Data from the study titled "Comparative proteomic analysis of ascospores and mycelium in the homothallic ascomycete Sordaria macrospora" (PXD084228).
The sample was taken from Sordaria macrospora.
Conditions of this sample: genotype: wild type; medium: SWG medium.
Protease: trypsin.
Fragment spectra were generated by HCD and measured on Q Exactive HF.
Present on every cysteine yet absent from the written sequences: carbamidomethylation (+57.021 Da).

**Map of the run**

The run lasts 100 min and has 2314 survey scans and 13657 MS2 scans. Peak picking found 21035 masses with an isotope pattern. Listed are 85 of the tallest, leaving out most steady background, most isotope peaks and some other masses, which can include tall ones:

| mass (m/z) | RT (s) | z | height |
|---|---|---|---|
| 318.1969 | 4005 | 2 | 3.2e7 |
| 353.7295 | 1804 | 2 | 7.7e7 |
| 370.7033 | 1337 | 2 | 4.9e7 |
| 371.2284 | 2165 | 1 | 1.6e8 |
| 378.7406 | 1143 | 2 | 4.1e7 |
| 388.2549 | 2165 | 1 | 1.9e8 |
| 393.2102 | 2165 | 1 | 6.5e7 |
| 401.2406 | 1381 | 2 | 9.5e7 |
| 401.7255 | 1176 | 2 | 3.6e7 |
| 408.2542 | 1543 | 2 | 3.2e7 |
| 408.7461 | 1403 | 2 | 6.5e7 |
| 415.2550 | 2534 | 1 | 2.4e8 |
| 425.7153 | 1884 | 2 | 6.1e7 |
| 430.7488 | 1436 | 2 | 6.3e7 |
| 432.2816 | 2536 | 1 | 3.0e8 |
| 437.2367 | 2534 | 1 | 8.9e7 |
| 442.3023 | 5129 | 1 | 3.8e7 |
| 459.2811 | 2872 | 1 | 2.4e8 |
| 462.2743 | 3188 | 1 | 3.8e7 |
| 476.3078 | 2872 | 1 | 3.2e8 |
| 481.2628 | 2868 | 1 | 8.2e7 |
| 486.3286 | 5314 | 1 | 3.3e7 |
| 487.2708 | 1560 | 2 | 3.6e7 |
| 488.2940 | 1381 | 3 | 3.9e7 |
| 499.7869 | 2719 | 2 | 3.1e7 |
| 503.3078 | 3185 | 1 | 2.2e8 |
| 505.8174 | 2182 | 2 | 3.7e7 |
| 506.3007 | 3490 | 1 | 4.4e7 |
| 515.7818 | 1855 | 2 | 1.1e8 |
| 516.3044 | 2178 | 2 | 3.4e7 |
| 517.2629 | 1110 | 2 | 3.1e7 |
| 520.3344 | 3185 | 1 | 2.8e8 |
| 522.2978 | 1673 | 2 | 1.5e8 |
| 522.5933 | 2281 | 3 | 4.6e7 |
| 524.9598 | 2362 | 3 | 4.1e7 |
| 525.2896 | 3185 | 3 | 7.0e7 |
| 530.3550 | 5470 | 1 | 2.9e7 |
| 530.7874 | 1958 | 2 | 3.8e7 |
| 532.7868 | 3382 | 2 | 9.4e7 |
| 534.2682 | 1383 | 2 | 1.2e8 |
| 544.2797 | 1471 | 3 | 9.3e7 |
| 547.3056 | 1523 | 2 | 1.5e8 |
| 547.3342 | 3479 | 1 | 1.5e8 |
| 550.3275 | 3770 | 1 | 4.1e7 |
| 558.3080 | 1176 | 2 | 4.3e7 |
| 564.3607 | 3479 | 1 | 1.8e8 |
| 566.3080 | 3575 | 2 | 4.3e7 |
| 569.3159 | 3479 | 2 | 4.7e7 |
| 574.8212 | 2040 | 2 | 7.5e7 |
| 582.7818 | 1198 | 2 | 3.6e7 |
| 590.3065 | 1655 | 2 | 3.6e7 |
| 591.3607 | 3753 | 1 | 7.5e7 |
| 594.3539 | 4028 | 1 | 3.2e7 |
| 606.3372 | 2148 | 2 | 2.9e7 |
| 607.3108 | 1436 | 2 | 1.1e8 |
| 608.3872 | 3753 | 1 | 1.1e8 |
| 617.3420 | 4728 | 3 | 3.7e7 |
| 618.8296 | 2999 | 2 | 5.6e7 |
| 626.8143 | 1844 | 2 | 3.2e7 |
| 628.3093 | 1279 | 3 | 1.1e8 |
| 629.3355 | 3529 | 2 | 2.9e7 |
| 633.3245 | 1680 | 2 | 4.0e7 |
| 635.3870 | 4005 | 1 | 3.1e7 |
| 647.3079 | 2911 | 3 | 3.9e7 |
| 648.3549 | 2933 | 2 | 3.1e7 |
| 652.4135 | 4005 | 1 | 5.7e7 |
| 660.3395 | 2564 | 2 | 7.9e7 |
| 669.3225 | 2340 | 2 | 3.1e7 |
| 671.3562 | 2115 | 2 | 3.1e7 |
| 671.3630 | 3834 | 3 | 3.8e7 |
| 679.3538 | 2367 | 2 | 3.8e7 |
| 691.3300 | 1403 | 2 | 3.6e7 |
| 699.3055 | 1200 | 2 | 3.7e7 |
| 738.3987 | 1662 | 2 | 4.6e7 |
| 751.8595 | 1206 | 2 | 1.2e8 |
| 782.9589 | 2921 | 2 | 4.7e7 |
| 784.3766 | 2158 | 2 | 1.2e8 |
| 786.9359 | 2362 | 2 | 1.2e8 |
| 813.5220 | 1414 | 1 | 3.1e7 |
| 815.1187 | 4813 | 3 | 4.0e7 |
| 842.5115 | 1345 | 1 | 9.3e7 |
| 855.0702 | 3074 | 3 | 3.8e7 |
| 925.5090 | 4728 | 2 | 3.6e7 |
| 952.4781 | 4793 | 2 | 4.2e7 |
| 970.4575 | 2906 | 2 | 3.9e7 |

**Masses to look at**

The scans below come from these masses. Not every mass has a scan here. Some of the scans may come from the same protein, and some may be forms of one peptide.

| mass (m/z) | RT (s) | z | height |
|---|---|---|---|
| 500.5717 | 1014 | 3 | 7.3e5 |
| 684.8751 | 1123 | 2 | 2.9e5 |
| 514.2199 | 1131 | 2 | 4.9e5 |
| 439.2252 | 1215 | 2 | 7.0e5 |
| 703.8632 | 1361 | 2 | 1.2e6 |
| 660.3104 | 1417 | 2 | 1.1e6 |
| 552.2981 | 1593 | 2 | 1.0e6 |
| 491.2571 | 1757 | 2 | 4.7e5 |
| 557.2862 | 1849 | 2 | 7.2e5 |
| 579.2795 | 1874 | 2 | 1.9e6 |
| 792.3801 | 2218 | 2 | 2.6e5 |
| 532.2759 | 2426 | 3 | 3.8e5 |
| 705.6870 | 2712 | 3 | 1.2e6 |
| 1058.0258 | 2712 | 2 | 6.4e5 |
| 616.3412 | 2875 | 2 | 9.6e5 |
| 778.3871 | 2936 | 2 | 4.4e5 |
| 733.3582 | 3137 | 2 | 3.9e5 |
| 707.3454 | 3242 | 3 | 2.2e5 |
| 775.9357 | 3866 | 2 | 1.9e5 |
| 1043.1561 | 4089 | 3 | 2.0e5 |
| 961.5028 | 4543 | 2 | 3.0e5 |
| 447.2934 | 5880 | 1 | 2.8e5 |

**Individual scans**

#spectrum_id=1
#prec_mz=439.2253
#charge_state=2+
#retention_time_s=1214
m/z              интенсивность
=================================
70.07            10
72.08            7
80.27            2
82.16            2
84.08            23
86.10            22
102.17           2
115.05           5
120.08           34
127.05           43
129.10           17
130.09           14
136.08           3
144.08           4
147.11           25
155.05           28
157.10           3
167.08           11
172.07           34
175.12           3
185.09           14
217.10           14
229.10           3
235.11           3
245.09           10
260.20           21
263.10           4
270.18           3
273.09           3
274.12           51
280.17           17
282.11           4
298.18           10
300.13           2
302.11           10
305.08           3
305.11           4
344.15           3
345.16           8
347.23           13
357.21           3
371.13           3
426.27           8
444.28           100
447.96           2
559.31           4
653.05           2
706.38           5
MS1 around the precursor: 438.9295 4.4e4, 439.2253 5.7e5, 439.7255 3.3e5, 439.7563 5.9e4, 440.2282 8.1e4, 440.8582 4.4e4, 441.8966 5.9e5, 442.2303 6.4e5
Peaks accounted for: 147.11 (y1) | 260.20 (y2) | 347.23 (y3) | 444.28 (y4) | 559.31 (y5) | 706.38 (y6) | 172.07 (b2) | 129.10 (y1-H2O) | 130.09 (y1-NH3) | 426.27 (y4-H2O) | 155.05 (b2-NH3) | 302.11 (b3-NH3) | 144.08 (a2) | 157.10 (internal PS-CO) | 167.08 (internal PS-H2O) | 185.09 (internal PS) | 235.11 (internal FD-CO) | 263.10 (internal FD) | 280.17 (internal PSI-H2O) | 298.18 (internal PSI) | 70.07 (immonium P) | 84.08 (immonium K-NH3) | 86.10 (immonium L/I) | 120.08 (immonium F)
Sequence: GNFDPSIK
Match probability: 99%

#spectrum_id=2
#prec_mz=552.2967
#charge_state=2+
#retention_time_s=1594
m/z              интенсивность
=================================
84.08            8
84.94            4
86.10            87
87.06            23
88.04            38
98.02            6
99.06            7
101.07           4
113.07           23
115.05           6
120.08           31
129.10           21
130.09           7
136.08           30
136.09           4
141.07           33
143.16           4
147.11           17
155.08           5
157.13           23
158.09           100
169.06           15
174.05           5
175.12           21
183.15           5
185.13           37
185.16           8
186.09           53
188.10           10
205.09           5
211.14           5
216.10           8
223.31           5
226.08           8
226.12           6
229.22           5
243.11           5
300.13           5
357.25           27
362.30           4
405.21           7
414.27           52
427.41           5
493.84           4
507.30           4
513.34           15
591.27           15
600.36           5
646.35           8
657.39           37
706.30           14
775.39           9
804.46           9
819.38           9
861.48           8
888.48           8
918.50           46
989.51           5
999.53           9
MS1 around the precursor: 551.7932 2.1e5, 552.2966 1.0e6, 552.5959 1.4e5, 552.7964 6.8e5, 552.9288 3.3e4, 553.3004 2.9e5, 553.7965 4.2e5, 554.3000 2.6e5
Peaks accounted for: 147.11 (y1) | 357.25 (y3) | 414.27 (y4) | 513.34 (y5) | 600.36 (y6) | 657.39 (y7) | 804.46 (y8) | 861.48 (y9) | 918.50 (y10) | 186.09 (b2) | 243.11 (b3) | 300.13 (b4) | 129.10 (y1-H2O) | 130.09 (y1-NH3) | 169.06 (b2-NH3) | 226.08 (b3-NH3) | 87.06 (a1) | 158.09 (a2) | 115.05 (internal GG) | 155.08 (internal GP) | 183.15 (internal PI-CO) | 205.09 (internal GF) | 211.14 (internal PI) | 84.08 (immonium K-NH3) | 86.10 (immonium L/I) | 120.08 (immonium F)
Sequence: NAGGFGSVGPIK
Match probability: 99%

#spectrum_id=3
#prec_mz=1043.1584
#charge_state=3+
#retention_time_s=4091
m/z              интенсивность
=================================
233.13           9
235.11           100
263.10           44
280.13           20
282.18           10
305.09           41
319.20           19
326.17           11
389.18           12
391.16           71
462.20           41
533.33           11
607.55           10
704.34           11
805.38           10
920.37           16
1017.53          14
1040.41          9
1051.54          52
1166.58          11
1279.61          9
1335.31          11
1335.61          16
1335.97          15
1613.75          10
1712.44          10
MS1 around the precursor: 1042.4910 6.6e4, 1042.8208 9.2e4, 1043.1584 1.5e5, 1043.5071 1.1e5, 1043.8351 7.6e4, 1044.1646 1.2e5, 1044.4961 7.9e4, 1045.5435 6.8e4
Peaks accounted for: 319.20 (y3) | 533.33 (y5) | 1051.54 (y10) | 1166.58 (y11) | 263.10 (b2) | 391.16 (b3) | 462.20 (b4) | 235.11 (a2) | 282.18 (internal APL)
Sequence: DFQAPLACFSEDHGSIALDGPNSYTITAK via the M+2 peak
Match probability: 90%

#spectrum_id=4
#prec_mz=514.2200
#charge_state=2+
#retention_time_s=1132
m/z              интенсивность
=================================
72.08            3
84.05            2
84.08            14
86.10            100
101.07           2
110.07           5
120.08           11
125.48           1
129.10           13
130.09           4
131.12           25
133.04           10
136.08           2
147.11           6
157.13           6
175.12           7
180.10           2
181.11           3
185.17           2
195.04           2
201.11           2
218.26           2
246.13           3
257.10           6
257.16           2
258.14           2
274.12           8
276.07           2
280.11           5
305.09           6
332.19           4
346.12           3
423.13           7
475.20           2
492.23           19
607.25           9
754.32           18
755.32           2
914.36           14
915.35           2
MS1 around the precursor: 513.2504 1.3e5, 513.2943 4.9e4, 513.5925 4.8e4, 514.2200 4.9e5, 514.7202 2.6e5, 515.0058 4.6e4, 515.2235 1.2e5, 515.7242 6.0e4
Peaks accounted for: 147.11 (y1) | 332.19 (y3) | 492.23 (y4) | 607.25 (y5) | 754.32 (y6) | 914.36 (y7) | 274.12 (b2) | 129.10 (y1-H2O) | 130.09 (y1-NH3) | 257.16 (y2-H2O) | 258.14 (y2-NH3) | 475.20 (y4-NH3) | 246.13 (a2) | 276.07 (internal DC) | 346.12 (internal CGQ) | 423.13 (internal CFD) | 84.05 (immonium Q-NH3) | 84.08 (immonium K-NH3) | 86.10 (immonium L/I) | 101.07 (immonium Q) | 120.08 (immonium F) | 133.04 (immonium C(cam))
Sequence: ICFDCGQK
Match probability: 99%

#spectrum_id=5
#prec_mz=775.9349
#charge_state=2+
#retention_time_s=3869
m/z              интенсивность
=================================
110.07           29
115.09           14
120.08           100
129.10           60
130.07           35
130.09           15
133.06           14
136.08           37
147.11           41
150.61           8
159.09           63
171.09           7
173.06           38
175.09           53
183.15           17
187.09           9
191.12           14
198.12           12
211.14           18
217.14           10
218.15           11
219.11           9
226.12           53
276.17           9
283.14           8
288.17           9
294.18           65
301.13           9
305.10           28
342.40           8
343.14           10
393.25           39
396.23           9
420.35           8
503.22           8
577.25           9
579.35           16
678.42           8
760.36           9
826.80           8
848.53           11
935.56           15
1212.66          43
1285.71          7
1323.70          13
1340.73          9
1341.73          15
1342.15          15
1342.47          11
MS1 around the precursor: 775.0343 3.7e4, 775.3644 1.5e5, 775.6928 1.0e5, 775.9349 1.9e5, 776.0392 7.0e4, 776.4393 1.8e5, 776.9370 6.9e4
Peaks accounted for: 147.11 (y1) | 294.18 (y2) | 393.25 (y3) | 579.35 (y5) | 678.42 (y6) | 848.53 (y8) | 935.56 (y9) | 1212.66 (y12) | 1340.73 (y13) | 211.14 (b2) | 396.23 (b4) | 760.36 (b8) | 129.10 (y1-H2O) | 130.09 (y1-NH3) | 276.17 (y2-H2O) | 1323.70 (y13-NH3) | 183.15 (a2) | 198.12 (internal PQ-CO) | 226.12 (internal PQ) | 283.14 (internal PQG) | 120.08 (immonium F) | 136.08 (immonium Y) | 1341.73 (y13 iso1)
Sequence: LPQGGYSGLVSVVFK
Match probability: 99%

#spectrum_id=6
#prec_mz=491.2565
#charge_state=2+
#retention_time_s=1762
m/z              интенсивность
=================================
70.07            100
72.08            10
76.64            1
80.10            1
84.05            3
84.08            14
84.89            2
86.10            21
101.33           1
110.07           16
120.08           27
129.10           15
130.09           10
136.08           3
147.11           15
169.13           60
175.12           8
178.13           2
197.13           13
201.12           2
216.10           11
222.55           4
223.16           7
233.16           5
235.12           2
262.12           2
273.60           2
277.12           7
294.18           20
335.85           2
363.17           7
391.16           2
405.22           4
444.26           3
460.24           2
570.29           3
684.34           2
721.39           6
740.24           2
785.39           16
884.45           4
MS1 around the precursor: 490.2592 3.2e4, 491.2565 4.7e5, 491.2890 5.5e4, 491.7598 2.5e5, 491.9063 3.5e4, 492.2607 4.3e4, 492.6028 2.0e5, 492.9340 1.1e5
Peaks accounted for: 147.11 (y1) | 294.18 (y2) | 570.29 (y4) | 684.34 (y5) | 785.39 (y6) | 884.45 (y7) | 197.13 (b2) | 129.10 (y1-H2O) | 130.09 (y1-NH3) | 405.22 (y3-H2O) | 169.13 (a2) | 201.12 (internal VT) | 216.10 (internal TN) | 262.12 (internal NF) | 277.12 (internal FE) | 363.17 (internal TNF) | 391.16 (internal NFE) | 70.07 (immonium P) | 72.08 (immonium V) | 84.05 (immonium E-H2O) | 84.08 (immonium K-NH3) | 120.08 (immonium F)
Sequence: PVTNFEFK
Match probability: 99%

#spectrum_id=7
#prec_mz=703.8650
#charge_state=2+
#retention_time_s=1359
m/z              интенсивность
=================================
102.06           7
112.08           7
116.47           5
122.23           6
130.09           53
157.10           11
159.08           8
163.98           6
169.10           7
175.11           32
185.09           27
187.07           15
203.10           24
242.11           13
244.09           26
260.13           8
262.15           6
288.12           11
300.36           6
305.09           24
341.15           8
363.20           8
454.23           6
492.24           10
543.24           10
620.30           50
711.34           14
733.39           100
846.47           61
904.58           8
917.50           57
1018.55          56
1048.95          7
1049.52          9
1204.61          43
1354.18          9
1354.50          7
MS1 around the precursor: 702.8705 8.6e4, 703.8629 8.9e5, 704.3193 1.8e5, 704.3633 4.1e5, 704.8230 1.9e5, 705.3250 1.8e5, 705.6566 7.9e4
Peaks accounted for: 262.15 (y2) | 363.20 (y3) | 492.24 (y4) | 620.30 (y5) | 733.39 (y6) | 846.47 (y7) | 917.50 (y8) | 1018.55 (y9) | 1204.61 (y11) | 203.10 (b2) | 185.09 (b2-H2O) | 242.11 (b3-H2O) | 543.24 (b6-H2O) | 175.11 (a2) | 159.08 (internal TG) | 187.07 (internal GE) | 288.12 (internal TGE) | 102.06 (immonium E)
Sequence: TTGETAIIQETSR
Match probability: 99%

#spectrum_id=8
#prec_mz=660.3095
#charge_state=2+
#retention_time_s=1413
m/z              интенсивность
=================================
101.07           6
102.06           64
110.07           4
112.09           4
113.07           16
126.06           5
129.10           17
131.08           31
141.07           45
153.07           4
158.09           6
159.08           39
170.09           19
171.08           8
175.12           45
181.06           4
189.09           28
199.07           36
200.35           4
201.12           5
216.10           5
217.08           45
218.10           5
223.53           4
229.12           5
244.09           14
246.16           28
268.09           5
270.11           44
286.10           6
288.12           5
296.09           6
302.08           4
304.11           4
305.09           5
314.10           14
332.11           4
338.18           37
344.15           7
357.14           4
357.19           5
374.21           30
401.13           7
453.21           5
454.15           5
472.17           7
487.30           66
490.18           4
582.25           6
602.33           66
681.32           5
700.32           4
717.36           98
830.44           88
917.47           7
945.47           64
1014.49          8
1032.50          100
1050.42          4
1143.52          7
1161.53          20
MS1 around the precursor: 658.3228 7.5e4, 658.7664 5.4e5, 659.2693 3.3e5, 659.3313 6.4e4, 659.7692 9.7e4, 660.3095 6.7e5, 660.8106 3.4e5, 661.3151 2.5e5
Peaks accounted for: 175.12 (y1) | 246.16 (y2) | 374.21 (y3) | 487.30 (y4) | 602.33 (y5) | 717.36 (y6) | 830.44 (y7) | 945.47 (y8) | 1032.50 (y9) | 159.08 (b2) | 288.12 (b3) | 490.18 (b5) | 158.09 (y1-NH3) | 357.19 (y3-NH3) | 1014.49 (y9-H2O) | 1143.52 (y10-H2O) | 141.07 (b2-H2O) | 270.11 (b3-H2O) | 357.14 (b4-H2O) | 472.17 (b5-H2O) | 131.08 (a2) | 189.09 (internal SE-CO) | 199.07 (internal SE-H2O) | 201.12 (internal DL-CO) | 217.08 (internal SE) | 229.12 (internal DL) | 286.10 (internal SES-H2O) | 304.11 (internal SES) | 314.10 (internal ESD-H2O) | 332.11 (internal ESD) | 344.15 (internal DLD) | 101.07 (immonium Q) | 102.06 (immonium E) | 112.09 (immonium R-NH3)
Sequence: ASESDLDDLQAR
Match probability: 99%

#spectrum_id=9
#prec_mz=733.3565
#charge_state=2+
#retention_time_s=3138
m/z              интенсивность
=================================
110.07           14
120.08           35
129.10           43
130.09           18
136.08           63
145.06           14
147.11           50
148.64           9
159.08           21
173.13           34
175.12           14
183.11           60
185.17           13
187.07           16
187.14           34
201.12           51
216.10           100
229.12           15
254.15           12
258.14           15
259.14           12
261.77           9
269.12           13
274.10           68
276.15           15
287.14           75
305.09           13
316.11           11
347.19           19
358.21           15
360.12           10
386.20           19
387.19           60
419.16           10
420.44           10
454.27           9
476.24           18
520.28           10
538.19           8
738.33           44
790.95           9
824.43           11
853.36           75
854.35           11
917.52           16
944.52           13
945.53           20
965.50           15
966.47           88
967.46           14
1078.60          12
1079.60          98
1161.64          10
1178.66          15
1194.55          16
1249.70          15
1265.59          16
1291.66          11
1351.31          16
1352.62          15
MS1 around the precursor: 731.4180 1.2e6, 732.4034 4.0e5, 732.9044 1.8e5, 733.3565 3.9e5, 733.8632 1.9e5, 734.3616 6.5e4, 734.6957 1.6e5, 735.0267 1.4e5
Peaks accounted for: 147.11 (y1) | 276.15 (y2) | 347.19 (y3) | 476.24 (y4) | 738.33 (y6) | 853.36 (y7) | 1194.55 (y10) | 1265.59 (y11) | 1352.62 (y12) | 201.12 (b2) | 387.19 (b4) | 129.10 (y1-H2O) | 130.09 (y1-NH3) | 258.14 (y2-H2O) | 183.11 (b2-H2O) | 254.15 (b3-H2O) | 173.13 (a2) | 274.10 (internal SAD) | 316.11 (internal DEA) | 120.08 (immonium F)
Sequence: ISADLIDFDEAEK
Match probability: 99%

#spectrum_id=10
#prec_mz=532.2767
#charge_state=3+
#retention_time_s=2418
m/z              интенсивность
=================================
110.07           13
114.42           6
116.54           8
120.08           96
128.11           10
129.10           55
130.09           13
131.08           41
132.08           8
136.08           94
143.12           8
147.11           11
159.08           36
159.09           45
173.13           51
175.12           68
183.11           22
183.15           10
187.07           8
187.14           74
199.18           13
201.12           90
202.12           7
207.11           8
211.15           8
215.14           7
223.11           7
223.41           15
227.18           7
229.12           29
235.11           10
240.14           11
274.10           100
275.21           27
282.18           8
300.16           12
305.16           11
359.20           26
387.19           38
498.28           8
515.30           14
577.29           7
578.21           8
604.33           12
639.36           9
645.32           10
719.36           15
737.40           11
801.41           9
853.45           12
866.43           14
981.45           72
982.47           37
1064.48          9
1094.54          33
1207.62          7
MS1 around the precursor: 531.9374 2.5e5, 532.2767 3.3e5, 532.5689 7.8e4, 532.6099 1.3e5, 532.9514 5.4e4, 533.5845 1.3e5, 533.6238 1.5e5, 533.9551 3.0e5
Peaks accounted for: 147.11 (y1) | 275.21 (y2) | 604.33 (y5) | 719.36 (y6) | 866.43 (y7) | 981.45 (y8) | 1094.54 (y9) | 1207.62 (y10) | 201.12 (b2) | 387.19 (b4) | 129.10 (y1-H2O) | 130.09 (y1-NH3) | 183.11 (b2-H2O) | 173.13 (a2) | 359.20 (a4) | 274.10 (internal SAD) | 300.16 (internal ADL) | 120.08 (immonium F)
Sequence: ISADLIDFDEAEKK via the M+1 peak
Match probability: 99%

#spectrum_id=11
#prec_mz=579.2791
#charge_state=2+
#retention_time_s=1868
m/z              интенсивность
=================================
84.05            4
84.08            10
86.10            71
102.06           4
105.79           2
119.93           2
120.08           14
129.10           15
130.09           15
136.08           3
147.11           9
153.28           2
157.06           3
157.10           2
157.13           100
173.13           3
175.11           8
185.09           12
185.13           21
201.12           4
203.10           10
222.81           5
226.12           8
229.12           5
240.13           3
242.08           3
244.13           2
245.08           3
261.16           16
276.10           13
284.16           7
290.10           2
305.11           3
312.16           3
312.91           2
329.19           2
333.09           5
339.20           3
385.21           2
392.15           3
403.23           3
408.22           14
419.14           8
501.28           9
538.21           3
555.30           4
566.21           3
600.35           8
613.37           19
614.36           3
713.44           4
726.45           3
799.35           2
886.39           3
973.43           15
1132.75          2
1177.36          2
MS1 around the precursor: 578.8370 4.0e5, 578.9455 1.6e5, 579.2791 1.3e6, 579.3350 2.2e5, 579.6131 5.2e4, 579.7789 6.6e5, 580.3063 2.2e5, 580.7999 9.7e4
Peaks accounted for: 147.11 (y1) | 261.16 (y2) | 408.22 (y3) | 555.30 (y4) | 799.35 (y6) | 886.39 (y7) | 973.43 (y8) | 185.13 (b2) | 129.10 (y1-H2O) | 130.09 (y1-NH3) | 244.13 (y2-NH3) | 157.13 (a2) | 201.12 (internal IS) | 245.08 (internal DE) | 290.10 (internal SSD) | 392.15 (internal DEF) | 419.14 (internal SSDE) | 84.05 (immonium E-H2O) | 84.08 (immonium K-NH3) | 86.10 (immonium L/I) | 102.06 (immonium E) | 120.08 (immonium F)
Sequence: AISSDEFFNK
Match probability: 99%

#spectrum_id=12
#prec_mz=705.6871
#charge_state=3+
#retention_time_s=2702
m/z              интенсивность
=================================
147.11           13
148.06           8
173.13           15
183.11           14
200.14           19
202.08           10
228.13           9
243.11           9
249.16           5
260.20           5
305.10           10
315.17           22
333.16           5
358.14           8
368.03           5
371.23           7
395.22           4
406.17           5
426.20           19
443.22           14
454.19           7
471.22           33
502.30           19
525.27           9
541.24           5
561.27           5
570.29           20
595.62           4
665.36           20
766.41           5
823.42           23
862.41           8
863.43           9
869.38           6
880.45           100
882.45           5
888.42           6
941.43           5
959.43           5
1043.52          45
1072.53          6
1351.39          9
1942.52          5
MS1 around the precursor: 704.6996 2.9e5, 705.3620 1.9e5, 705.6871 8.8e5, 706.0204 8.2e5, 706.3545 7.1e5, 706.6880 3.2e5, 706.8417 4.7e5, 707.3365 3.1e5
Peaks accounted for: 147.11 (y1) | 766.41 (y7) | 823.42 (y8) | 1043.52 (y10) | 471.22 (b5) | 570.29 (y11-NH3 2+) | 454.19 (b5-NH3) | 228.13 (internal GLG) | 358.14 (internal ADGN)
Sequence: LADGNEIPM[+15.9949]LGYGLGTANYK via the M+2 peak
Match probability: 85%

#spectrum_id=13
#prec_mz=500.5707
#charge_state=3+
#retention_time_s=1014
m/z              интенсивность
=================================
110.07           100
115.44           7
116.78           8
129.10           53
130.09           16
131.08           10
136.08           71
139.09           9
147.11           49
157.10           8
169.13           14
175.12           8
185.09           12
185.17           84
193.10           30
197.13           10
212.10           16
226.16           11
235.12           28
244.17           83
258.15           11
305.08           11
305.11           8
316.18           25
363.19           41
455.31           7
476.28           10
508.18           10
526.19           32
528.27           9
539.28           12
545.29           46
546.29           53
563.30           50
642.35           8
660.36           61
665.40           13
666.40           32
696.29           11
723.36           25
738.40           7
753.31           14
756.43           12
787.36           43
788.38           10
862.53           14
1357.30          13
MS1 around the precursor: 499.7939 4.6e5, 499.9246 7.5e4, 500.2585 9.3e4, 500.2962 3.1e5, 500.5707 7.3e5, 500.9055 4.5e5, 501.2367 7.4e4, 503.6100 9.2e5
Peaks accounted for: 147.11 (y1) | 363.19 (y3) | 476.28 (y4) | 563.30 (y5) | 660.36 (y6) | 545.29 (y11 2+) | 526.19 (b5) | 696.29 (b7) | 753.31 (b8) | 129.10 (y1-H2O) | 130.09 (y1-NH3) | 258.15 (y2-H2O) | 642.35 (y6-H2O) | 508.18 (b5-H2O) | 131.08 (a2) | 110.07 (immonium H)
Sequence: SADHDLGGSPSLSEK
Match probability: 99%

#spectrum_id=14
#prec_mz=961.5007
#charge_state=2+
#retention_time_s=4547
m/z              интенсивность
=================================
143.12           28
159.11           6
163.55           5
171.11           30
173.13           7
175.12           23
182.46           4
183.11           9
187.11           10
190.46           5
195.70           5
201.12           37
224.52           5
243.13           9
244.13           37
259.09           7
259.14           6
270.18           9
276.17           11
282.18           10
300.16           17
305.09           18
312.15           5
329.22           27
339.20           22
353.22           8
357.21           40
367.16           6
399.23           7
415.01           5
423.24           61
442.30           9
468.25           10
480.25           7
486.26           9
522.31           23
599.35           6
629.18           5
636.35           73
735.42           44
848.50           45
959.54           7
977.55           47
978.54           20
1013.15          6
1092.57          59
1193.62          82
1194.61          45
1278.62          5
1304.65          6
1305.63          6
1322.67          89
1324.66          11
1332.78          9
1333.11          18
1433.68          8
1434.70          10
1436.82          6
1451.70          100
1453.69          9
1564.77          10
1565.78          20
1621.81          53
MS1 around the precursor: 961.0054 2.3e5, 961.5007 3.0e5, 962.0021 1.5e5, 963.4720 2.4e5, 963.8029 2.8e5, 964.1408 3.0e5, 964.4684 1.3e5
Peaks accounted for: 175.12 (y1) | 276.17 (y2) | 423.24 (y3) | 522.31 (y4) | 636.35 (y5) | 735.42 (y6) | 848.50 (y7) | 977.55 (y8) | 1092.57 (y9) | 1193.62 (y10) | 1322.67 (y11) | 1451.70 (y12) | 1564.77 (y13) | 1621.81 (y14) | 201.12 (b2) | 357.21 (b4) | 599.35 (b6) | 259.14 (y2-NH3) | 959.54 (y8-H2O) | 1304.65 (y11-H2O) | 1305.63 (y11-NH3) | 1433.68 (y12-H2O) | 1434.70 (y12-NH3) | 183.11 (b2-H2O) | 282.18 (b3-H2O) | 339.20 (b4-H2O) | 173.13 (a2) | 329.22 (a4) | 143.12 (internal GL-CO) | 159.11 (internal SV-CO) | 171.11 (internal GL) | 187.11 (internal SV) | 243.13 (internal LE) | 244.13 (internal SVG) | 259.09 (internal EE) | 270.18 (internal VGL) | 300.16 (internal GLE) | 399.23 (internal VGLE) | 1565.78 (y13 iso1)
Sequence: ISVGLEETDELVNVFTR via the M+1 peak
Match probability: 99%

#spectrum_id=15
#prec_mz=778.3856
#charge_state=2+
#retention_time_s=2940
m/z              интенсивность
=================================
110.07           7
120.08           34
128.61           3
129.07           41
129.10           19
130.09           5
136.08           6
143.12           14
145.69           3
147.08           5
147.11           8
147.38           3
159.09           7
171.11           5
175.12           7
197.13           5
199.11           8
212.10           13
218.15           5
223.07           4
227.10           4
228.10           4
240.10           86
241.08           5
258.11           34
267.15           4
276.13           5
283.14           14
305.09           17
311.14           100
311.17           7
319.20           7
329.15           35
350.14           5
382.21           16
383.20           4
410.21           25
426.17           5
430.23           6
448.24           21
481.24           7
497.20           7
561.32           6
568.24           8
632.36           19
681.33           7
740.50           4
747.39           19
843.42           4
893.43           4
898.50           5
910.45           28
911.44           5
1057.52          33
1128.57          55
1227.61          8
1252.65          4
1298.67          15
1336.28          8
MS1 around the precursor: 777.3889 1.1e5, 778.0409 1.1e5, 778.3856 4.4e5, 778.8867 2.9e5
Peaks accounted for: 147.11 (y1) | 218.15 (y2) | 319.20 (y3) | 448.24 (y4) | 561.32 (y5) | 632.36 (y6) | 747.39 (y7) | 910.45 (y8) | 1057.52 (y9) | 1128.57 (y10) | 1298.67 (y12) | 258.11 (b2) | 329.15 (b3) | 129.10 (y1-H2O) | 130.09 (y1-NH3) | 430.23 (y4-H2O) | 893.43 (y8-NH3) | 240.10 (b2-H2O) | 241.08 (b2-NH3) | 311.14 (b3-H2O) | 410.21 (b4-H2O) | 481.24 (b5-H2O) | 143.12 (internal AV-CO) | 171.11 (internal AV) | 350.14 (internal YDA) | 426.17 (internal FYD) | 120.08 (immonium F) | 136.08 (immonium Y)
Sequence: EQAVAFYDAIETAK
Match probability: 99%

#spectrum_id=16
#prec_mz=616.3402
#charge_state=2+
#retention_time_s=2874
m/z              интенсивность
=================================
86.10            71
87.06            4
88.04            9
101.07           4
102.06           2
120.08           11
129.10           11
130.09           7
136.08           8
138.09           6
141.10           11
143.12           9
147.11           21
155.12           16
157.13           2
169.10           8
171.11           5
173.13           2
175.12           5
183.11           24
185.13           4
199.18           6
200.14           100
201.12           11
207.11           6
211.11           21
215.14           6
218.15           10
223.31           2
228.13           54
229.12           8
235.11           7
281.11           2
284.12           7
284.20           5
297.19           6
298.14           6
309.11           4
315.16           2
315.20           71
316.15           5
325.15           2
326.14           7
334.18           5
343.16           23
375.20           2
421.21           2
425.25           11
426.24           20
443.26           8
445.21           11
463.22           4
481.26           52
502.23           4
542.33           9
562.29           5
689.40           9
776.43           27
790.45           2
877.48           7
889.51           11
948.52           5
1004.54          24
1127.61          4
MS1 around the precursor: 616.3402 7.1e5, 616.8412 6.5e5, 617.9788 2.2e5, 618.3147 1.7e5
Peaks accounted for: 147.11 (y1) | 218.15 (y2) | 315.20 (y3) | 443.26 (y4) | 542.33 (y5) | 689.40 (y6) | 776.43 (y7) | 889.51 (y8) | 1004.54 (y9) | 228.13 (b2) | 343.16 (b3) | 129.10 (y1-H2O) | 130.09 (y1-NH3) | 201.12 (y2-NH3) | 297.19 (y3-H2O) | 425.25 (y4-H2O) | 426.24 (y4-NH3) | 211.11 (b2-NH3) | 325.15 (b3-H2O) | 326.14 (b3-NH3) | 87.06 (a1) | 200.14 (a2) | 141.10 (internal PA-CO) | 169.10 (internal PA) | 207.11 (internal SF-CO) | 229.12 (internal LD) | 235.11 (internal SF) | 298.14 (internal DLS-H2O) | 316.15 (internal DLS) | 334.18 (internal SFV) | 375.20 (internal FVQ) | 463.22 (internal DLSF) | 86.10 (immonium L/I) | 88.04 (immonium D) | 101.07 (immonium Q) | 120.08 (immonium F)
Sequence: NLDLSFVQPAK
Match probability: 99%

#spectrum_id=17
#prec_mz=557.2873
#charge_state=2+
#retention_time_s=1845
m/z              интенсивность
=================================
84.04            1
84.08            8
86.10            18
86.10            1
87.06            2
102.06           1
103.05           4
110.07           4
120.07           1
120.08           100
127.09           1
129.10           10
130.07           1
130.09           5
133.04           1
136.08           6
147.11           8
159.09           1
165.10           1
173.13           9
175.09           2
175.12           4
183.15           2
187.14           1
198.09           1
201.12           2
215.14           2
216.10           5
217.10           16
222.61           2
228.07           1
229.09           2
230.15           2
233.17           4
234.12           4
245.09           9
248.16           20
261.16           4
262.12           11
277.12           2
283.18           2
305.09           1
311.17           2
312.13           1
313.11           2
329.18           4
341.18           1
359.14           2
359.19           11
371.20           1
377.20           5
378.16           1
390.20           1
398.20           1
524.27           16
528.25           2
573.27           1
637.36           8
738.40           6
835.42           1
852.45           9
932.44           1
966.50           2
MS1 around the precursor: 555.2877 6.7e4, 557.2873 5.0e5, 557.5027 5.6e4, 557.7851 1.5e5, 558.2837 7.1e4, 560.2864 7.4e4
Peaks accounted for: 147.11 (y1) | 248.16 (y2) | 377.20 (y3) | 524.27 (y4) | 637.36 (y5) | 738.40 (y6) | 852.45 (y7) | 262.12 (b2) | 129.10 (y1-H2O) | 130.09 (y1-NH3) | 230.15 (y2-H2O) | 359.19 (y3-H2O) | 835.42 (y7-NH3) | 245.09 (b2-NH3) | 573.27 (b5-NH3) | 234.12 (a2) | 187.14 (internal TL-CO) | 198.09 (internal NT-H2O) | 215.14 (internal TL) | 216.10 (internal NT) | 229.09 (internal NN) | 233.17 (internal LF-CO) | 261.16 (internal LF) | 277.12 (internal FE) | 311.17 (internal NTL-H2O) | 329.18 (internal NTL) | 378.16 (internal FET) | 390.20 (internal LFE) | 84.04 (immonium E-H2O) | 84.08 (immonium K-NH3) | 86.10 (immonium L/I) | 87.06 (immonium N) | 102.06 (immonium E) | 120.08 (immonium F)
Sequence: FNNTLFETK
Match probability: 99%

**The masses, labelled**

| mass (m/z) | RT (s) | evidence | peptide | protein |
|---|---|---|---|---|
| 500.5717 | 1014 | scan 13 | SADHDLGGSPSLSEK | cystathionine gamma-synthase (A0A8S8ZR56) |
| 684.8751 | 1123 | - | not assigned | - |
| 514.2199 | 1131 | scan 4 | ICFDCGQK | Arf-GAP domain-containing protein (A0A8S8ZI51) |
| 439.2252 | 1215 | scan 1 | GNFDPSIK | Arf-GAP domain-containing protein (A0A8S8ZI51) |
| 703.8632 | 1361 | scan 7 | TTGETAIIQETSR | cystathionine gamma-synthase (A0A8S8ZR56) |
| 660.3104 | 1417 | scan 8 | ASESDLDDLQAR | cystathionine gamma-synthase (A0A8S8ZR56) |
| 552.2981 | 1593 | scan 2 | NAGGFGSVGPIK | Arf-GAP domain-containing protein (A0A8S8ZI51) |
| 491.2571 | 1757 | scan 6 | PVTNFEFK | homogentisate 1,2-dioxygenase (A0A8S8ZWT7) |
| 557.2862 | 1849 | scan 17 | FNNTLFETK | homogentisate 1,2-dioxygenase (A0A8S8ZWT7) |
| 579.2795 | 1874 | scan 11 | AISSDEFFNK | Arf-GAP domain-containing protein (A0A8S8ZI51) |
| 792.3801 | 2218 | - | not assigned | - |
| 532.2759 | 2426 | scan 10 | ISADLIDFDEAEKK via the M+1 peak | Arf-GAP domain-containing protein (A0A8S8ZI51) |
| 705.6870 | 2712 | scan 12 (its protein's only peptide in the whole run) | LADGNEIPM[+15.9949]LGYGLGTANYK via the M+2 peak | NADP-dependent oxidoreductase domain-containing protein (A0A8S8ZTM0) (rests on one peptide) |
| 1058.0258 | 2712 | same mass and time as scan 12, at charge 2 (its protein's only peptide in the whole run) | LADGNEIPM[+15.9949]LGYGLGTANYK via the M+2 peak | NADP-dependent oxidoreductase domain-containing protein (A0A8S8ZTM0) (rests on one peptide) |
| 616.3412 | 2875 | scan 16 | NLDLSFVQPAK | cystathionine gamma-synthase (A0A8S8ZR56) |
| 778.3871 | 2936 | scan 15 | EQAVAFYDAIETAK | cystathionine gamma-synthase (A0A8S8ZR56) |
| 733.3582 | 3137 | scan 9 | ISADLIDFDEAEK | Arf-GAP domain-containing protein (A0A8S8ZI51) |
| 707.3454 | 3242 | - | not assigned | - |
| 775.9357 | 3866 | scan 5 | LPQGGYSGLVSVVFK | cystathionine gamma-synthase (A0A8S8ZR56) |
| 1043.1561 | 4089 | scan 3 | DFQAPLACFSEDHGSIALDGPNSYTITAK via the M+2 peak | homogentisate 1,2-dioxygenase (A0A8S8ZWT7) |
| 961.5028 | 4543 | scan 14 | ISVGLEETDELVNVFTR via the M+1 peak | cystathionine gamma-synthase (A0A8S8ZR56) |
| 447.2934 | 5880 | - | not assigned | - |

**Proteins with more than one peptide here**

- Scans 1, 2, 4, 9, 10 and 11: 6 peptides of Arf-GAP domain-containing protein (SMACR_09463, A0A8S8ZI51). These scans cover residues 25-32, 262-275, 365-376 and 395-412 of its 492 residues.
- Scans 3, 6 and 17: 3 peptides of homogentisate 1,2-dioxygenase (SMACR_00712, A0A8S8ZWT7). These scans cover residues 2-9 and 236-273 of its 470 residues.
- Scans 5, 7, 8, 13, 14, 15 and 16: 7 peptides of cystathionine gamma-synthase (SMACR_08318, A0A8S8ZR56). These scans cover residues 140-152, 161-171, 184-198, 274-285, 447-461, 464-477 and 515-531 of its 540 residues.